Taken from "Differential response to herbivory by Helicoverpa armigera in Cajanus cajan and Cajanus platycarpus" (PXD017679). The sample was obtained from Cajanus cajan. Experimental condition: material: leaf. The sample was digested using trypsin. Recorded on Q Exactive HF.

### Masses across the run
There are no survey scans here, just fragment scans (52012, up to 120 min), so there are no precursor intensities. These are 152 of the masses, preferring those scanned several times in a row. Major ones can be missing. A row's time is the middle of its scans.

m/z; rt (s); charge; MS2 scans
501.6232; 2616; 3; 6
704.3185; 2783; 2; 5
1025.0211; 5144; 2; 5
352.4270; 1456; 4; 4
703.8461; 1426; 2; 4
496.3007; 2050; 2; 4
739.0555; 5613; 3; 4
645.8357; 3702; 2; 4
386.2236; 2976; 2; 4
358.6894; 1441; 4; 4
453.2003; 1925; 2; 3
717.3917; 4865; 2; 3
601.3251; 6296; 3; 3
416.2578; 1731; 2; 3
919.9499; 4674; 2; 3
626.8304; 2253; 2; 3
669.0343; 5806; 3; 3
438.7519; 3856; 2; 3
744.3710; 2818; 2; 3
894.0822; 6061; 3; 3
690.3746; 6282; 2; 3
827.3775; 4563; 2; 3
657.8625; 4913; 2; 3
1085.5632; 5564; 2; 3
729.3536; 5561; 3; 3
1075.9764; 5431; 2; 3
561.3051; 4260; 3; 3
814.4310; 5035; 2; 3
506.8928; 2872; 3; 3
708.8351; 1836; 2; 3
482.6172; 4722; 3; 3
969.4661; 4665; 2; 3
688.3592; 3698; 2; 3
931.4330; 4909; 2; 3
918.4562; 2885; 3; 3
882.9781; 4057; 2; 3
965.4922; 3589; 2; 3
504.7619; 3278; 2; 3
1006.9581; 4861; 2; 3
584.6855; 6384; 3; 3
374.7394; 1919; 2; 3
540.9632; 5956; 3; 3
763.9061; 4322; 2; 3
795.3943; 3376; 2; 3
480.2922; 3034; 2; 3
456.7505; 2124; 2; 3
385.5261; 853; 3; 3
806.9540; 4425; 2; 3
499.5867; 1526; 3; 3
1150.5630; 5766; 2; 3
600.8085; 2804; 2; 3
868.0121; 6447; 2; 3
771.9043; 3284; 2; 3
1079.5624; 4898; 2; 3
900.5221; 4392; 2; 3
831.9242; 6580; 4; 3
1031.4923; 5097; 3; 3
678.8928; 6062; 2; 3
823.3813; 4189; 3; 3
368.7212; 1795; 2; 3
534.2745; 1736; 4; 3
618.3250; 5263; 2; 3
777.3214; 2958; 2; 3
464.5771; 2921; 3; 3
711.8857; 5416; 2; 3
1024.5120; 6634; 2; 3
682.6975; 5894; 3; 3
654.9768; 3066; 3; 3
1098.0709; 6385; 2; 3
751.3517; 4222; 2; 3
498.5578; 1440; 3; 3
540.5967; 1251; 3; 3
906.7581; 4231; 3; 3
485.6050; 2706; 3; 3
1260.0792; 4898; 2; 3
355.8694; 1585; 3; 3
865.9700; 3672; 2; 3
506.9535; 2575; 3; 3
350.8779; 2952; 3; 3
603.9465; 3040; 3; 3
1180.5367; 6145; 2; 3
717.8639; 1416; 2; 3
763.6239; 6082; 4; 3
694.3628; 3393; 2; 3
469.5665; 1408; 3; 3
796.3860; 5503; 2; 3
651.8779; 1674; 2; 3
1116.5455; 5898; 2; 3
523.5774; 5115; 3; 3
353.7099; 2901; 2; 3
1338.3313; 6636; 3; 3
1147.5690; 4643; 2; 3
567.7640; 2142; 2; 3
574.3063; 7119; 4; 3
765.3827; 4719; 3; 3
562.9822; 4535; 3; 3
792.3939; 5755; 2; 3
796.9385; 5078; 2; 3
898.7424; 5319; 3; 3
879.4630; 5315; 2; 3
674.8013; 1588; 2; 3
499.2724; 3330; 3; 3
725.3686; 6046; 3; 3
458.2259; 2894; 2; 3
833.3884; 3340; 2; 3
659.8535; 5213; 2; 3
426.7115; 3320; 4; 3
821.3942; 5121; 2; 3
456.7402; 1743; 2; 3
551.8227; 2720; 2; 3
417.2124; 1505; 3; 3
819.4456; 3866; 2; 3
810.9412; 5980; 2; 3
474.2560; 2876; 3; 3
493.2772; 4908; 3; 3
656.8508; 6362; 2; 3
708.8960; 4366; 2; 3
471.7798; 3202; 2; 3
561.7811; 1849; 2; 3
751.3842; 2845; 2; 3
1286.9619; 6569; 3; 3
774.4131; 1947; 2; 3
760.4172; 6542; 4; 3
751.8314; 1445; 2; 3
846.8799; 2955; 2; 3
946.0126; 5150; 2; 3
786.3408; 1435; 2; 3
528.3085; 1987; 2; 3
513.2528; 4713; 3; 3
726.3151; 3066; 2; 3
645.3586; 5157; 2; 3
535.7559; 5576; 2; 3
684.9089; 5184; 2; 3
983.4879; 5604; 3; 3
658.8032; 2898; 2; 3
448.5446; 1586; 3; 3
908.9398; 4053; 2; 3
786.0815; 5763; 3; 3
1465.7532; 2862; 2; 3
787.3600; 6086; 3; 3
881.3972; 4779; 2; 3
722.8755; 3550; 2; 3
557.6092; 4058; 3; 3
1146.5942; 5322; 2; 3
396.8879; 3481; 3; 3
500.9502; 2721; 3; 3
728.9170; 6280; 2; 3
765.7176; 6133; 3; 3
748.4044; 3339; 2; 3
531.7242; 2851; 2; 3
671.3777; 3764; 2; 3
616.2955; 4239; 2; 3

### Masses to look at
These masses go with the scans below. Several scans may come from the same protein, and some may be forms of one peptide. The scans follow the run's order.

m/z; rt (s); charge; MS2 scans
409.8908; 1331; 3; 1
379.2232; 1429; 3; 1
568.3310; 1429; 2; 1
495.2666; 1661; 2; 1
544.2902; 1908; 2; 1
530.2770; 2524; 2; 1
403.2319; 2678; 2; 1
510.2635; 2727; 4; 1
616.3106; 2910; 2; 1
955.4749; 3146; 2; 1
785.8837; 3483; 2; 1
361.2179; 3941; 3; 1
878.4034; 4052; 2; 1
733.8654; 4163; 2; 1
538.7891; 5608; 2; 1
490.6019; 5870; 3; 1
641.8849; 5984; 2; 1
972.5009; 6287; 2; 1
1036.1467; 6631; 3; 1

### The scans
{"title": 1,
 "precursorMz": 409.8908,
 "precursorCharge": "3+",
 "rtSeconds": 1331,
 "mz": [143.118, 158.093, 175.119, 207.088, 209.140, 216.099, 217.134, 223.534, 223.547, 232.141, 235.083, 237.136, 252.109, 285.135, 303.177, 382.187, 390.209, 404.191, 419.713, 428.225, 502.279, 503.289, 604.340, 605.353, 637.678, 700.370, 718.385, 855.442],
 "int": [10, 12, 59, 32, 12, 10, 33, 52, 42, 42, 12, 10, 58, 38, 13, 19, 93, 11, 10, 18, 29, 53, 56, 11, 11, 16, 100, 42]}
Candidate sequences:
#1 KPFHNTLSQR 99%
Protein: Cellulose synthase-like protein E1 (KK1_006106, A0A151U2F3)
Peak annotations: 175.119 y1 | 303.177 y2 | 390.209 y3 | 503.289 y4 | 604.340 y5 | 718.385 y6 | 855.442 y7 | 428.225 y7 2+ | 158.093 y1-NH3 | 700.370 y6-H2O | 419.713 y7-NH3 2+ | 216.099 int NT | 252.109 int HN | 285.135 int FH | 382.187 int PFH

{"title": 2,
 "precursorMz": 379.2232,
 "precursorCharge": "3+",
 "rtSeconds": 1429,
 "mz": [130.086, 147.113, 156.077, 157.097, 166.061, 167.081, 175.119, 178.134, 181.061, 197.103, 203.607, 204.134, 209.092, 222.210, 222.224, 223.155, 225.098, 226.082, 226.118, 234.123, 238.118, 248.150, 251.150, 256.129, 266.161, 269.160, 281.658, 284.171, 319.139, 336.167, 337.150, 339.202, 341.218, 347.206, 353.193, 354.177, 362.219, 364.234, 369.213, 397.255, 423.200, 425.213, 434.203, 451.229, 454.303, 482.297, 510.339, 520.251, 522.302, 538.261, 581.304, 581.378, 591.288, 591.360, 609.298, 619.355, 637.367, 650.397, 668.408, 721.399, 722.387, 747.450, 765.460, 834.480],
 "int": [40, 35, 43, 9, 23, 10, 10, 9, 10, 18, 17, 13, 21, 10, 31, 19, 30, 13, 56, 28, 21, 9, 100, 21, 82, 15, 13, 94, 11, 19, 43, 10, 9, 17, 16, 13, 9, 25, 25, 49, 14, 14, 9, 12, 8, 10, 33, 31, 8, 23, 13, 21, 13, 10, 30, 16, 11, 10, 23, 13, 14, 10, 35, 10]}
Candidate sequences:
#1 QNKPSALLHK 99%
Protein: 60S ribosomal protein L28-2 (KK1_013763, A0A151SU68)
Peak annotations: 147.113 y1 | 284.171 y2 | 397.255 y3 | 510.339 y4 | 581.378 y5 | 668.408 y6 | 765.460 y7 | 130.086 y1-NH3 | 266.161 y2-H2O | 650.397 y6-H2O | 747.450 y7-H2O | 225.098 b2-H2O | 226.082 b2-NH3 | 353.193 b3-H2O | 354.177 b3-NH3 | 451.229 b4-NH3 | 226.118 b4-NH3 2+ | 538.261 b5-NH3 | 609.298 b6-NH3 | 721.399 b7-H2O | 722.387 b7-NH3 | 834.480 b8-H2O | 223.155 int LH-CO | 238.118 int PSA-H2O | 251.150 int LH | 256.129 int PSA | 364.234 int LLH | 369.213 int PSAL | 482.297 int PSALL | 619.355 int PSALLH

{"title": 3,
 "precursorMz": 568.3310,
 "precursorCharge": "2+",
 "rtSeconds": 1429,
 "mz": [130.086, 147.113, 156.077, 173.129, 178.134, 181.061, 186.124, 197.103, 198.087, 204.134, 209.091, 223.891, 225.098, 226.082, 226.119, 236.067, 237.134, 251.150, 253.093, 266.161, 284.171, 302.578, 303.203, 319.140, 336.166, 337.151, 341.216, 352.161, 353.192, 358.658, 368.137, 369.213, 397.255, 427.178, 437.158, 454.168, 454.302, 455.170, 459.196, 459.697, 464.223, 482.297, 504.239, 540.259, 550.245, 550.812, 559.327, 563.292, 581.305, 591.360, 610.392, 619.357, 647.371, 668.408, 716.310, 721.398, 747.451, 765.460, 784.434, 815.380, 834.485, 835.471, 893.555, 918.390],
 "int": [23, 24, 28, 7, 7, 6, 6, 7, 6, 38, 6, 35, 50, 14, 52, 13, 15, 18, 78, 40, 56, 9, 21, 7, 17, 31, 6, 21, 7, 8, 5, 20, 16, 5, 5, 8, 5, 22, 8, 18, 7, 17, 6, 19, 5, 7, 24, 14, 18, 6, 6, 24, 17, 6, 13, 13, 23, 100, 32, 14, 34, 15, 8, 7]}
The same neutral mass as scan 2, at another charge and at about the same time. Recurring here: that scan's y1, y2, y3, y6 and y7.
Candidate sequences:
#1 QNKPSALLHK 99%
Protein: 60S ribosomal protein L28-2 (KK1_013763, A0A151SU68)
Peak annotations: 147.113 y1 | 284.171 y2 | 397.255 y3 | 668.408 y6 | 765.460 y7 | 893.555 y8 | 130.086 y1-NH3 | 266.161 y2-H2O | 747.451 y7-H2O | 225.098 b2-H2O | 226.082 b2-NH3 | 353.192 b3-H2O | 721.398 b7-H2O | 834.485 b8-H2O | 835.471 b8-NH3 | 559.327 prec-H2O 2+ | 369.213 int PSAL | 482.297 int PSALL | 619.357 int PSALLH

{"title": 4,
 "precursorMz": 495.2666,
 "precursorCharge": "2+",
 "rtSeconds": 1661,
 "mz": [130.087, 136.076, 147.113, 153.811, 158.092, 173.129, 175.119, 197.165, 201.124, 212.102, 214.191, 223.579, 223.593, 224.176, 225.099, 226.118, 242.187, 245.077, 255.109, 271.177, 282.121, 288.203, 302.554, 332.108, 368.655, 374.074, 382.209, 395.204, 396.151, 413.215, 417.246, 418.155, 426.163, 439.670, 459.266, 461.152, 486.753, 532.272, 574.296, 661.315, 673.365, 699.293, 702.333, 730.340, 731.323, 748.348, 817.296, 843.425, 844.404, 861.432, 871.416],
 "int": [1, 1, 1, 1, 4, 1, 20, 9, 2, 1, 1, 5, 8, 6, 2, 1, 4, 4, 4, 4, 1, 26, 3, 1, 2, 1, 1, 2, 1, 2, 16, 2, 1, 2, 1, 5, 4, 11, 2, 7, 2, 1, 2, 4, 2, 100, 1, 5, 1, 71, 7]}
Candidate sequences:
#1 KITDDELR 99%
Protein: Glucose-6-phosphate 1-dehydrogenase (KK1_024257, A0A151SFW8)
Peak annotations: 175.119 y1 | 288.203 y2 | 417.246 y3 | 532.272 y4 | 748.348 y6 | 861.432 y7 | 242.187 b2 | 702.333 b6 | 158.092 y1-NH3 | 271.177 y2-NH3 | 730.340 y6-H2O | 731.323 y6-NH3 | 843.425 y7-H2O | 844.404 y7-NH3 | 224.176 b2-H2O | 214.191 a2 | 486.753 prec-NH3 2+ | 245.077 int DE | 332.108 int TDD | 461.152 int TDDE

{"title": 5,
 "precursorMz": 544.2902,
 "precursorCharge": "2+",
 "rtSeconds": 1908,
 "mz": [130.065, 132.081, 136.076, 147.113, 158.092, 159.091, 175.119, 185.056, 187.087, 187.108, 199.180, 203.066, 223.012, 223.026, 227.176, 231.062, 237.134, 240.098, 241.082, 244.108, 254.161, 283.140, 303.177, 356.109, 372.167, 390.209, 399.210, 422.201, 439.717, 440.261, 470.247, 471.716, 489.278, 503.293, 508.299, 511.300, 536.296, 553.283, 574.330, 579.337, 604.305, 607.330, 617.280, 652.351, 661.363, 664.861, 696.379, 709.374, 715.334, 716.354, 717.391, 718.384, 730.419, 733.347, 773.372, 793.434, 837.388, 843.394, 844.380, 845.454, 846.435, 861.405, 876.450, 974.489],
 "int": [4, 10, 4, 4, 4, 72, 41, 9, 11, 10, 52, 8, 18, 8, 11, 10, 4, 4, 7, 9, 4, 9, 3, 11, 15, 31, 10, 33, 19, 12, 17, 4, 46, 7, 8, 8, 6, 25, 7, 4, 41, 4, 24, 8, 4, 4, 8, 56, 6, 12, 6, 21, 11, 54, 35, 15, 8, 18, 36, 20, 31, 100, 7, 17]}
Candidate sequences: no reliable match

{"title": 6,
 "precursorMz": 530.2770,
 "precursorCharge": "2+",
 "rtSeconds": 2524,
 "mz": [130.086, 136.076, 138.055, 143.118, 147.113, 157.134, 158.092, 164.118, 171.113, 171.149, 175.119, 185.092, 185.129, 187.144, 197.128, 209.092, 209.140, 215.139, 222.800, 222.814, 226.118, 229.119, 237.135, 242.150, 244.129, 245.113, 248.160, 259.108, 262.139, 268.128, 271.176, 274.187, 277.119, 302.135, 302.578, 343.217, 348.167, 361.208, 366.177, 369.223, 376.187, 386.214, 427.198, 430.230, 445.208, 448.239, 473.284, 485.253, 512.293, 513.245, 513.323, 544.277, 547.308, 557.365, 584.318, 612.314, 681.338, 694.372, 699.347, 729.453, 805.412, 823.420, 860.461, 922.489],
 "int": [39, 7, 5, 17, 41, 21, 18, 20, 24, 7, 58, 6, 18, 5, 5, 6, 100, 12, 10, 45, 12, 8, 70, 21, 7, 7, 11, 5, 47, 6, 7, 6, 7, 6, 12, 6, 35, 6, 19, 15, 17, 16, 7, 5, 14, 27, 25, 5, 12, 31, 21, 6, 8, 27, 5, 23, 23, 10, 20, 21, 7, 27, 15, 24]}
Candidate sequences:
#1 HVEFVSVDK 99%
Protein: Sulfite oxidase (KK1_002233, A0A151SMJ6)
Peak annotations: 147.113 y1 | 262.139 y2 | 361.208 y3 | 448.239 y4 | 547.308 y5 | 694.372 y6 | 823.420 y7 | 922.489 y8 | 237.135 b2 | 366.177 b3 | 513.245 b4 | 612.314 b5 | 699.347 b6 | 130.086 y1-NH3 | 244.129 y2-H2O | 245.113 y2-NH3 | 430.230 y4-H2O | 805.412 y7-H2O | 348.167 b3-H2O | 681.338 b6-H2O | 209.140 a2 | 485.253 a4 | 584.318 a5 | 229.119 int VE | 259.108 int EF-H2O | 277.119 int EF | 302.135 int SVD | 376.187 int VEF

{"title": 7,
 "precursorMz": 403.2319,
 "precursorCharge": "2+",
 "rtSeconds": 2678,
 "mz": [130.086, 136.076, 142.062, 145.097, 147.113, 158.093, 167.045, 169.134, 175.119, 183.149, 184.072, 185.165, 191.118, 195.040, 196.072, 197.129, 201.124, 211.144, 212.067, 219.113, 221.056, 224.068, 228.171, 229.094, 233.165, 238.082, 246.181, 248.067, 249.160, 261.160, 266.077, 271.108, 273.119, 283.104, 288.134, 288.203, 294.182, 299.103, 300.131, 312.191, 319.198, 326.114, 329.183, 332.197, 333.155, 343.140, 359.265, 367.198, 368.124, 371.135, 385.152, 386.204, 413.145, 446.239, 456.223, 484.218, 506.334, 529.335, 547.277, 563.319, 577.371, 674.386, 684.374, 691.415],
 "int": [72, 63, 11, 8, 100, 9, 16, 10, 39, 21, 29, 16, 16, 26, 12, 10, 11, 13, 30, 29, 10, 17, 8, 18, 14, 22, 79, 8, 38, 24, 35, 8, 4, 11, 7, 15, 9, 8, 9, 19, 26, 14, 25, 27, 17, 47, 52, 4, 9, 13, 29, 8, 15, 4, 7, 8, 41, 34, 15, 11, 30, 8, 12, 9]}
Candidate sequences:
#1 NNAFLVK 99%
Protein: 60S ribosomal protein L28-2 (KK1_013763, A0A151SU68)
Peak annotations: 147.113 y1 | 246.181 y2 | 359.265 y3 | 506.334 y4 | 577.371 y5 | 691.415 y6 | 229.094 b2 | 300.131 b3 | 130.086 y1-NH3 | 228.171 y2-H2O | 674.386 y6-NH3 | 212.067 b2-NH3 | 283.104 b3-NH3 | 332.197 int AFL | 333.155 int NAF | 446.239 int NAFL

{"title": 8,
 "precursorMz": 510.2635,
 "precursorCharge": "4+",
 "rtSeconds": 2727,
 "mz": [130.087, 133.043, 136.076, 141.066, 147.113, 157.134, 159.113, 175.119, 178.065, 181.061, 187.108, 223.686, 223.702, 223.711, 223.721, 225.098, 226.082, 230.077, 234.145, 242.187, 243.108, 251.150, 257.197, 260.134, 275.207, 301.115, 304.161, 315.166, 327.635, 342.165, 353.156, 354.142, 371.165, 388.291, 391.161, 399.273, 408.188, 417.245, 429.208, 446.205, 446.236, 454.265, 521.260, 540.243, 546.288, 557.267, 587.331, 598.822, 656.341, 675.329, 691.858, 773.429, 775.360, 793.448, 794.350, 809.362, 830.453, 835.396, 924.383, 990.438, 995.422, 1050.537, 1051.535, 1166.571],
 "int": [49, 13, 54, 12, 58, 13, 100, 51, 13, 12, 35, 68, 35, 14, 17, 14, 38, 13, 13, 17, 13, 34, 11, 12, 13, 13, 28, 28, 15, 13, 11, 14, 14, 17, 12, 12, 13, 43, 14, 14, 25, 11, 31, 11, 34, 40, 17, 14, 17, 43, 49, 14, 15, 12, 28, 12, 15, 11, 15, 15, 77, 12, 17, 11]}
Candidate sequences:
#1 SVQNQVADNYYRPDLKK 99%
Protein: 60S ribosomal protein L28-2 (KK1_013763, A0A151SU68)
Peak annotations: 147.113 y1 | 275.207 y2 | 388.291 y3 | 598.822 y9 2+ | 691.858 y11 2+ | 187.108 b2 | 315.166 b3 | 429.208 b4 | 557.267 b5 | 656.341 b6 | 130.087 y1-NH3 | 257.197 y2-H2O | 540.243 b5-NH3 | 159.113 a2 | 301.115 int ADN | 371.165 int QNQ | 454.265 int PDLK | 136.076 imm Y

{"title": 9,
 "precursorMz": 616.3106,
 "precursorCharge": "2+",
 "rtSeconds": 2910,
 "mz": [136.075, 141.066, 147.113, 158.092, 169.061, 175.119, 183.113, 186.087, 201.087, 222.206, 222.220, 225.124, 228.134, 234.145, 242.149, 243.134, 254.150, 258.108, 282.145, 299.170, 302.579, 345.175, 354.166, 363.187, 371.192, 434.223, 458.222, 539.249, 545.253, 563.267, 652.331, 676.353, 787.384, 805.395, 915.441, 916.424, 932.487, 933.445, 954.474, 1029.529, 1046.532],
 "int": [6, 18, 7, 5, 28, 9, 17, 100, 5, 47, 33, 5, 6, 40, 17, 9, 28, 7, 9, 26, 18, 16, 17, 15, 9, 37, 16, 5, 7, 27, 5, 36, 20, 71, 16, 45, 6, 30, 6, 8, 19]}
Candidate sequences:
#1 ANLQELEAESK 99%
Protein: Cellulose synthase-like protein E1 (KK1_006106, A0A151U2F3)
Peak annotations: 147.113 y1 | 234.145 y2 | 363.187 y3 | 434.223 y4 | 563.267 y5 | 676.353 y6 | 805.395 y7 | 933.445 y8 | 1046.532 y9 | 186.087 b2 | 299.170 b3 | 345.175 y3-H2O | 545.253 y5-H2O | 787.384 y7-H2O | 915.441 y8-H2O | 916.424 y8-NH3 | 458.222 y8-H2O 2+ | 169.061 b2-NH3 | 282.145 b3-NH3 | 539.249 b5-NH3 | 652.331 b6-NH3 | 158.092 a2 | 201.087 int EA | 225.124 int EL-H2O | 228.134 int NL | 242.149 int LQ | 243.134 int EL | 258.108 int QE | 371.192 int LQE

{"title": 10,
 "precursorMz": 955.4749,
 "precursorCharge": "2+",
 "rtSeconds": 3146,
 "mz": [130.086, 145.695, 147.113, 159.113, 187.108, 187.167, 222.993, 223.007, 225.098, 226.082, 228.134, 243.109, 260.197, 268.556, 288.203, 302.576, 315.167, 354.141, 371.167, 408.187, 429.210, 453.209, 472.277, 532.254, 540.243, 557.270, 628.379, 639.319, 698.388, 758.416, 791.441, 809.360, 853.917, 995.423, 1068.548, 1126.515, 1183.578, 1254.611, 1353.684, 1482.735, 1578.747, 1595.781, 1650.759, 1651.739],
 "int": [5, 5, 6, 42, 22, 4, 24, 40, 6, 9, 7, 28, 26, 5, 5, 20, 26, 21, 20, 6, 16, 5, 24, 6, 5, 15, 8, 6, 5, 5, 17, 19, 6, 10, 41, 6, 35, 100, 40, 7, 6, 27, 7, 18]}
Relative to scan 8, this peptide measures about 128.09 Da lighter. Recurring here: that scan's b2, b3, b4, b5 and y1. Shifted by that mass: scan 8's y3 to 260.197 (y2 here).
Candidate sequences:
#1 SVQNQVADNYYRPDLK 99%
Protein: 60S ribosomal protein L28-2 (KK1_013763, A0A151SU68)
Peak annotations: 147.113 y1 | 260.197 y2 | 472.277 y4 | 628.379 y5 | 791.441 y6 | 1068.548 y8 | 1183.578 y9 | 1254.611 y10 | 1353.684 y11 | 1595.781 y13 | 187.108 b2 | 315.167 b3 | 429.210 b4 | 557.270 b5 | 1650.759 b14 | 130.086 y1-NH3 | 1578.747 y13-NH3 | 853.917 y14-NH3 2+ | 540.243 b5-NH3 | 159.113 a2 | 228.134 int VQ | 243.109 int QN | 371.167 int QNQ | 532.254 int YRPD

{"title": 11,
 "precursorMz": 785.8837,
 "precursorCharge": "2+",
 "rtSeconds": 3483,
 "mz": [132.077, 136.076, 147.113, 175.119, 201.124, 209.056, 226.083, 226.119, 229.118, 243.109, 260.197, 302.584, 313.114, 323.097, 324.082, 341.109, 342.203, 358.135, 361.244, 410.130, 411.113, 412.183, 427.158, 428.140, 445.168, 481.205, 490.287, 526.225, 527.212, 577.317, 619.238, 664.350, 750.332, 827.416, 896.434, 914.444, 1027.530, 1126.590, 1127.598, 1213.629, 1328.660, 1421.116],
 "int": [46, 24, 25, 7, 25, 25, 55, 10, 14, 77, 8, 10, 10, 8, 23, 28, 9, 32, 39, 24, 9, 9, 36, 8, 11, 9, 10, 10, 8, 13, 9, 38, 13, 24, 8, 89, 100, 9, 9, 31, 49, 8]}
Candidate sequences:
#1 NQDSVISYSSETLK 99%
Protein: Trafficking protein particle complex subunit 9 (KK1_031607, A0A151RW54)
Peak annotations: 147.113 y1 | 260.197 y2 | 361.244 y3 | 490.287 y4 | 577.317 y5 | 664.350 y6 | 827.416 y7 | 914.444 y8 | 1027.530 y9 | 1126.590 y10 | 1213.629 y11 | 1328.660 y12 | 243.109 b2 | 358.135 b3 | 445.168 b4 | 896.434 y8-H2O | 226.083 b2-NH3 | 341.109 b3-NH3 | 427.158 b4-H2O | 428.140 b4-NH3 | 526.225 b5-H2O | 527.212 b5-NH3 | 201.124 int IS | 136.076 imm Y | 1127.598 y10 iso1

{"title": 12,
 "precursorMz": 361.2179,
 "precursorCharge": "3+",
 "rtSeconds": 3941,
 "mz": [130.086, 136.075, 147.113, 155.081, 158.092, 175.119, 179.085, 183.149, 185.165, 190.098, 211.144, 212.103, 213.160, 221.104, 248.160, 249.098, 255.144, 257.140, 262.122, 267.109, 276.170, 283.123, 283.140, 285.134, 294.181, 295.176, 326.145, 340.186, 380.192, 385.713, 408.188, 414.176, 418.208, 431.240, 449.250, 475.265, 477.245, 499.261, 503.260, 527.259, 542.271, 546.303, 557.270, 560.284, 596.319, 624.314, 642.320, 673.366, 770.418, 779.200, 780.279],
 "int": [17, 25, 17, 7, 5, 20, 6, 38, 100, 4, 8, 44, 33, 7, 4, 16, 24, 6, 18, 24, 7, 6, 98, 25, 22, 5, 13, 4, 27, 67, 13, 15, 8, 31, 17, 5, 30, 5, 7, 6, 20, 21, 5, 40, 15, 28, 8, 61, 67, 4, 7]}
Candidate sequences:
#1 VLVPLEHFK 99%
Protein: Trafficking protein particle complex subunit 9 (KK1_031607, A0A151RW54)
Peak annotations: 147.113 y1 | 294.181 y2 | 431.240 y3 | 560.284 y4 | 673.366 y5 | 770.418 y6 | 385.713 y6 2+ | 213.160 b2 | 130.086 y1-NH3 | 276.170 y2-H2O | 542.271 y4-H2O | 185.165 a2 | 183.149 int PL-CO | 211.144 int PL | 249.098 int EH-H2O | 257.140 int HF-CO | 267.109 int EH | 285.134 int HF | 340.186 int PLE | 380.192 int LEH | 414.176 int EHF | 477.245 int PLEH | 527.259 int LEHF | 624.314 int PLEHF

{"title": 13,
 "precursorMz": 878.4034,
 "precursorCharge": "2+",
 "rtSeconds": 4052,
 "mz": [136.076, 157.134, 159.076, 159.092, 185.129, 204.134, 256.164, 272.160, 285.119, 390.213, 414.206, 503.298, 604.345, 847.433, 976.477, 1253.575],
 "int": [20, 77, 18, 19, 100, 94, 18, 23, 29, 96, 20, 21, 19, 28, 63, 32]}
Candidate sequences:
#1 ALASC[Carbamidomethyl]NYEENTLWGK 99%
Protein: Cellulose synthase-like protein E1 (KK1_006106, A0A151U2F3)
Peak annotations: 204.134 y2 | 390.213 y3 | 503.298 y4 | 604.345 y5 | 847.433 y7 | 976.477 y8 | 1253.575 y10 | 185.129 b2 | 256.164 b3 | 157.134 a2 | 159.076 int AS | 272.160 int LAS | 136.076 imm Y | 159.092 imm W

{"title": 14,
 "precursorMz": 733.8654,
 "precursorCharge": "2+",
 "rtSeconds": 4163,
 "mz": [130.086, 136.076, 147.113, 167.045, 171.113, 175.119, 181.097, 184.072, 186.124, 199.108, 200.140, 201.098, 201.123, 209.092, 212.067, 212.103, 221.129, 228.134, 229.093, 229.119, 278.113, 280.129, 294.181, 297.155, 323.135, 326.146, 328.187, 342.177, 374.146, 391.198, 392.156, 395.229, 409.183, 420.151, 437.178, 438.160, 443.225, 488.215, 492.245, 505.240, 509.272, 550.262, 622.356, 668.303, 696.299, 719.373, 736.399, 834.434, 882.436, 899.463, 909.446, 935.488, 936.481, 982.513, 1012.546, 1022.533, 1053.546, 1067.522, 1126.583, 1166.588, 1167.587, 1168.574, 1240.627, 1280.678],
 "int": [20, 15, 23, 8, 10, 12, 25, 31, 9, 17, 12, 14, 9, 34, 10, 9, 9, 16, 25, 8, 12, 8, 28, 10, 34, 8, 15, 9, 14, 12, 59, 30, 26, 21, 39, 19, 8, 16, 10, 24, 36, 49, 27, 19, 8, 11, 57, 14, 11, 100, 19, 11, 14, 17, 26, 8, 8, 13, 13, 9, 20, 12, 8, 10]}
Candidate sequences:
#1 EPNNLYNLNTFK 99%
Protein: 60S ribosomal protein L28-2 (KK1_013763, A0A151SU68)
Peak annotations: 147.113 y1 | 294.181 y2 | 395.229 y3 | 509.272 y4 | 622.356 y5 | 736.399 y6 | 899.463 y7 | 1012.546 y8 | 1126.583 y9 | 1240.627 y10 | 130.086 y1-NH3 | 492.245 y4-NH3 | 719.373 y6-NH3 | 882.436 y7-NH3 | 209.092 b2-H2O | 323.135 b3-H2O | 437.178 b4-H2O | 438.160 b4-NH3 | 550.262 b5-H2O | 199.108 a2 | 200.140 int NL-CO | 201.098 int NN-CO | 212.103 int PN | 228.134 int NL | 229.093 int NN | 278.113 int YN | 326.146 int PNN | 342.177 int NNL | 391.198 int NLY | 443.225 int NLNT | 505.240 int NNLY | 136.076 imm Y

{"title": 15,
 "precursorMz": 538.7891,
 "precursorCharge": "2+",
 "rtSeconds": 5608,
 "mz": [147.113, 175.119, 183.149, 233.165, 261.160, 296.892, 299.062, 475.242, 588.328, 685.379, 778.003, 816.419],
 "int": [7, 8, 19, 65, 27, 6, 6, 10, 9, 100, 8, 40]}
Candidate sequences:
#1 LFMPLWNR 99%
Protein: Glucose-6-phosphate 1-dehydrogenase (KK1_024257, A0A151SFW8)
Peak annotations: 175.119 y1 | 475.242 y3 | 588.328 y4 | 685.379 y5 | 816.419 y6 | 261.160 b2 | 233.165 a2

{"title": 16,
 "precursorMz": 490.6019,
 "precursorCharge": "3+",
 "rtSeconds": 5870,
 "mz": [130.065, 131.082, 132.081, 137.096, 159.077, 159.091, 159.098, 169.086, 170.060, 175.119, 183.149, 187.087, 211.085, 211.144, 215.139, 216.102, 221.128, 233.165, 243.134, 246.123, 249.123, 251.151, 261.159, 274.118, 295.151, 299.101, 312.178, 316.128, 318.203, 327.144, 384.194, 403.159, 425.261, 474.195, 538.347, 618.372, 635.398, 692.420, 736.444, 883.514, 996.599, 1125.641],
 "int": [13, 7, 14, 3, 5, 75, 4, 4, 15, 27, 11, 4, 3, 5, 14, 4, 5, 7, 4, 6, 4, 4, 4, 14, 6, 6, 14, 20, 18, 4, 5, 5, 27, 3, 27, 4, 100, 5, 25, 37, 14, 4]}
Candidate sequences:
#1 ASWEIFTPLLHR 99%
Protein: Glucose-6-phosphate 1-dehydrogenase (KK1_024257, A0A151SFW8)
Peak annotations: 175.119 y1 | 312.178 y2 | 425.261 y3 | 538.347 y4 | 635.398 y5 | 318.203 y5 2+ | 736.444 y6 | 883.514 y7 | 996.599 y8 | 1125.641 y9 | 159.077 b2 | 474.195 b4 | 295.151 y2-NH3 | 618.372 y5-NH3 | 327.144 b3-H2O | 131.082 a2 | 183.149 int PL-CO | 211.144 int PL | 215.139 int EI-CO | 221.128 int FT-CO | 233.165 int IF-CO | 243.134 int EI | 246.123 int SW-CO | 249.123 int FT | 251.151 int LH | 261.159 int IF | 274.118 int SW | 316.128 int WE | 403.159 int SWE | 159.091 imm W

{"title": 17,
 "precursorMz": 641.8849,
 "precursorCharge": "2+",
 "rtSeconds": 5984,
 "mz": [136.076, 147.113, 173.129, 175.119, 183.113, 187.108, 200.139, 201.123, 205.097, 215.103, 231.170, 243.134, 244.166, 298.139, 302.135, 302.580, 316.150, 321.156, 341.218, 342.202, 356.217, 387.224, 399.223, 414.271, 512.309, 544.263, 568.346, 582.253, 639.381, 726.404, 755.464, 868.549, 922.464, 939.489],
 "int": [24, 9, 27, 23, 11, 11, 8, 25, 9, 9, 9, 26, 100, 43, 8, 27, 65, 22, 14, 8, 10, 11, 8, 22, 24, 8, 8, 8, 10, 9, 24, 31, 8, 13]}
Candidate sequences:
#1 LSDVLELVGIPK 99%
Protein: Sulfite oxidase (KK1_002233, A0A151SMJ6)
Peak annotations: 147.113 y1 | 244.166 y2 | 414.271 y4 | 755.464 y7 | 868.549 y8 | 201.123 b2 | 316.150 b3 | 183.113 b2-H2O | 298.139 b3-H2O | 173.129 a2 | 187.108 int DV-CO | 215.103 int DV | 243.134 int LE | 302.135 int SDV | 342.202 int VLE | 356.217 int LEL | 399.223 int ELVG

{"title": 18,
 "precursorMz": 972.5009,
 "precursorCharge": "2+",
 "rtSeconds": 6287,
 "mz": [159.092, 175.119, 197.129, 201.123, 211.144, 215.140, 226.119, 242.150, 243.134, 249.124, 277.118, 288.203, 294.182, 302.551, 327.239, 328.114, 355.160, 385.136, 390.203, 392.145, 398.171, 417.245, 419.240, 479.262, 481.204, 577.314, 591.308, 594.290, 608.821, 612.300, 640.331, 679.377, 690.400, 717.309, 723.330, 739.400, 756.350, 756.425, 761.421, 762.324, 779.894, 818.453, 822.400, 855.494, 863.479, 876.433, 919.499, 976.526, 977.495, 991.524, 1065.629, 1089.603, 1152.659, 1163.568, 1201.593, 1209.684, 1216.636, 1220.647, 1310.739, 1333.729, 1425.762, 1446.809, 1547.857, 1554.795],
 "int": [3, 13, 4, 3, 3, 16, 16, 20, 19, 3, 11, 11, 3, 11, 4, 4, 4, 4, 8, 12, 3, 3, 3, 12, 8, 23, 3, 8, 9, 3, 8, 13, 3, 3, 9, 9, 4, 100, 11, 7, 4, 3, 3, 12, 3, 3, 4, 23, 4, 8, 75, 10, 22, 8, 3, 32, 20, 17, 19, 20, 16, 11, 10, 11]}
Candidate sequences:
#1 ELFEDTGSPLVPLEELR 99%
Protein: Universal stress protein A-like protein (KK1_029951, A0A151S0L0)
Peak annotations: 175.119 y1 | 288.203 y2 | 417.245 y3 | 756.425 y6 | 855.494 y7 | 1065.629 y9 | 1152.659 y10 | 1209.684 y11 | 1310.739 y12 | 1425.762 y13 | 1554.795 y14 | 243.134 b2 | 390.203 b3 | 739.400 y6-NH3 | 717.309 b6-H2O | 215.140 a2 | 197.129 int VP | 211.144 int PL | 249.124 int FE-CO | 277.118 int FE | 392.145 int FED

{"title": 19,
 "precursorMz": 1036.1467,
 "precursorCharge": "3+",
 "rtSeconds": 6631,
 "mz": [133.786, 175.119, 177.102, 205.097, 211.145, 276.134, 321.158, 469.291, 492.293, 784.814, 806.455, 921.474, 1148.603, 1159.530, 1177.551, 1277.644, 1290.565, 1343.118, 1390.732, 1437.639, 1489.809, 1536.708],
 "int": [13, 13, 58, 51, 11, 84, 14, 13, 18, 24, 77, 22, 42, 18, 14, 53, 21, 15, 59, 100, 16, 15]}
Candidate sequences: no reliable match

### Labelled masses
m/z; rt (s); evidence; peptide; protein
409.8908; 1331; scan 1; KPFHNTLSQR; Cellulose synthase-like protein E1 (A0A151U2F3)
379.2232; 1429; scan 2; QNKPSALLHK; 60S ribosomal protein L28-2 (A0A151SU68)
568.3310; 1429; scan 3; QNKPSALLHK; 60S ribosomal protein L28-2 (A0A151SU68)
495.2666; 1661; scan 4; KITDDELR; Glucose-6-phosphate 1-dehydrogenase (A0A151SFW8)
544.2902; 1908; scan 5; not assigned; -
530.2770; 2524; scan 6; HVEFVSVDK; Sulfite oxidase (A0A151SMJ6)
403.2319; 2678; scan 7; NNAFLVK; 60S ribosomal protein L28-2 (A0A151SU68)
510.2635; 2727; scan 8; SVQNQVADNYYRPDLKK; 60S ribosomal protein L28-2 (A0A151SU68)
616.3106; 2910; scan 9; ANLQELEAESK; Cellulose synthase-like protein E1 (A0A151U2F3)
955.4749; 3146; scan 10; SVQNQVADNYYRPDLK; 60S ribosomal protein L28-2 (A0A151SU68)
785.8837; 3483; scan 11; NQDSVISYSSETLK; Trafficking protein particle complex subunit 9 (A0A151RW54)
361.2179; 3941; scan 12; VLVPLEHFK; Trafficking protein particle complex subunit 9 (A0A151RW54)
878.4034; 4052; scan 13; ALASC[Carbamidomethyl]NYEENTLWGK; Cellulose synthase-like protein E1 (A0A151U2F3)
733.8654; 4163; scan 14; EPNNLYNLNTFK; 60S ribosomal protein L28-2 (A0A151SU68)
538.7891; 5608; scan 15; LFMPLWNR; Glucose-6-phosphate 1-dehydrogenase (A0A151SFW8)
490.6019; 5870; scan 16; ASWEIFTPLLHR; Glucose-6-phosphate 1-dehydrogenase (A0A151SFW8)
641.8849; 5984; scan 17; LSDVLELVGIPK; Sulfite oxidase (A0A151SMJ6)
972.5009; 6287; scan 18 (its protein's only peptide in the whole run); ELFEDTGSPLVPLEELR; Universal stress protein A-like protein (A0A151S0L0) (rests on one peptide)
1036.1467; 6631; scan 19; not assigned; -

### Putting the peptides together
- Scans 1, 9 and 13: 3 peptides of Cellulose synthase-like protein E1 (KK1_006106, A0A151U2F3). These scans cover residues 80-89 and 408-433 of its 727 residues.
- Scans 2, 3, 7, 8, 10 and 14: 5 peptides of 60S ribosomal protein L28-2 (KK1_013763, A0A151SU68). These scans cover residues 16-22, 36-47, 78-87 and 100-116 of its 150 residues.
- Scans 4, 15 and 16: 3 peptides of Glucose-6-phosphate 1-dehydrogenase (KK1_024257, A0A151SFW8). These scans cover residues 76-83, 234-241 and 464-475 of its 519 residues.
- Scans 6 and 17: 2 peptides of Sulfite oxidase (KK1_002233, A0A151SMJ6). These scans cover residues 164-175 and 186-194 of its 448 residues.
- Scans 11 and 12: 2 peptides of Trafficking protein particle complex subunit 9 (KK1_031607, A0A151RW54). These scans cover residues 768-781 and 983-991 of its 1228 residues.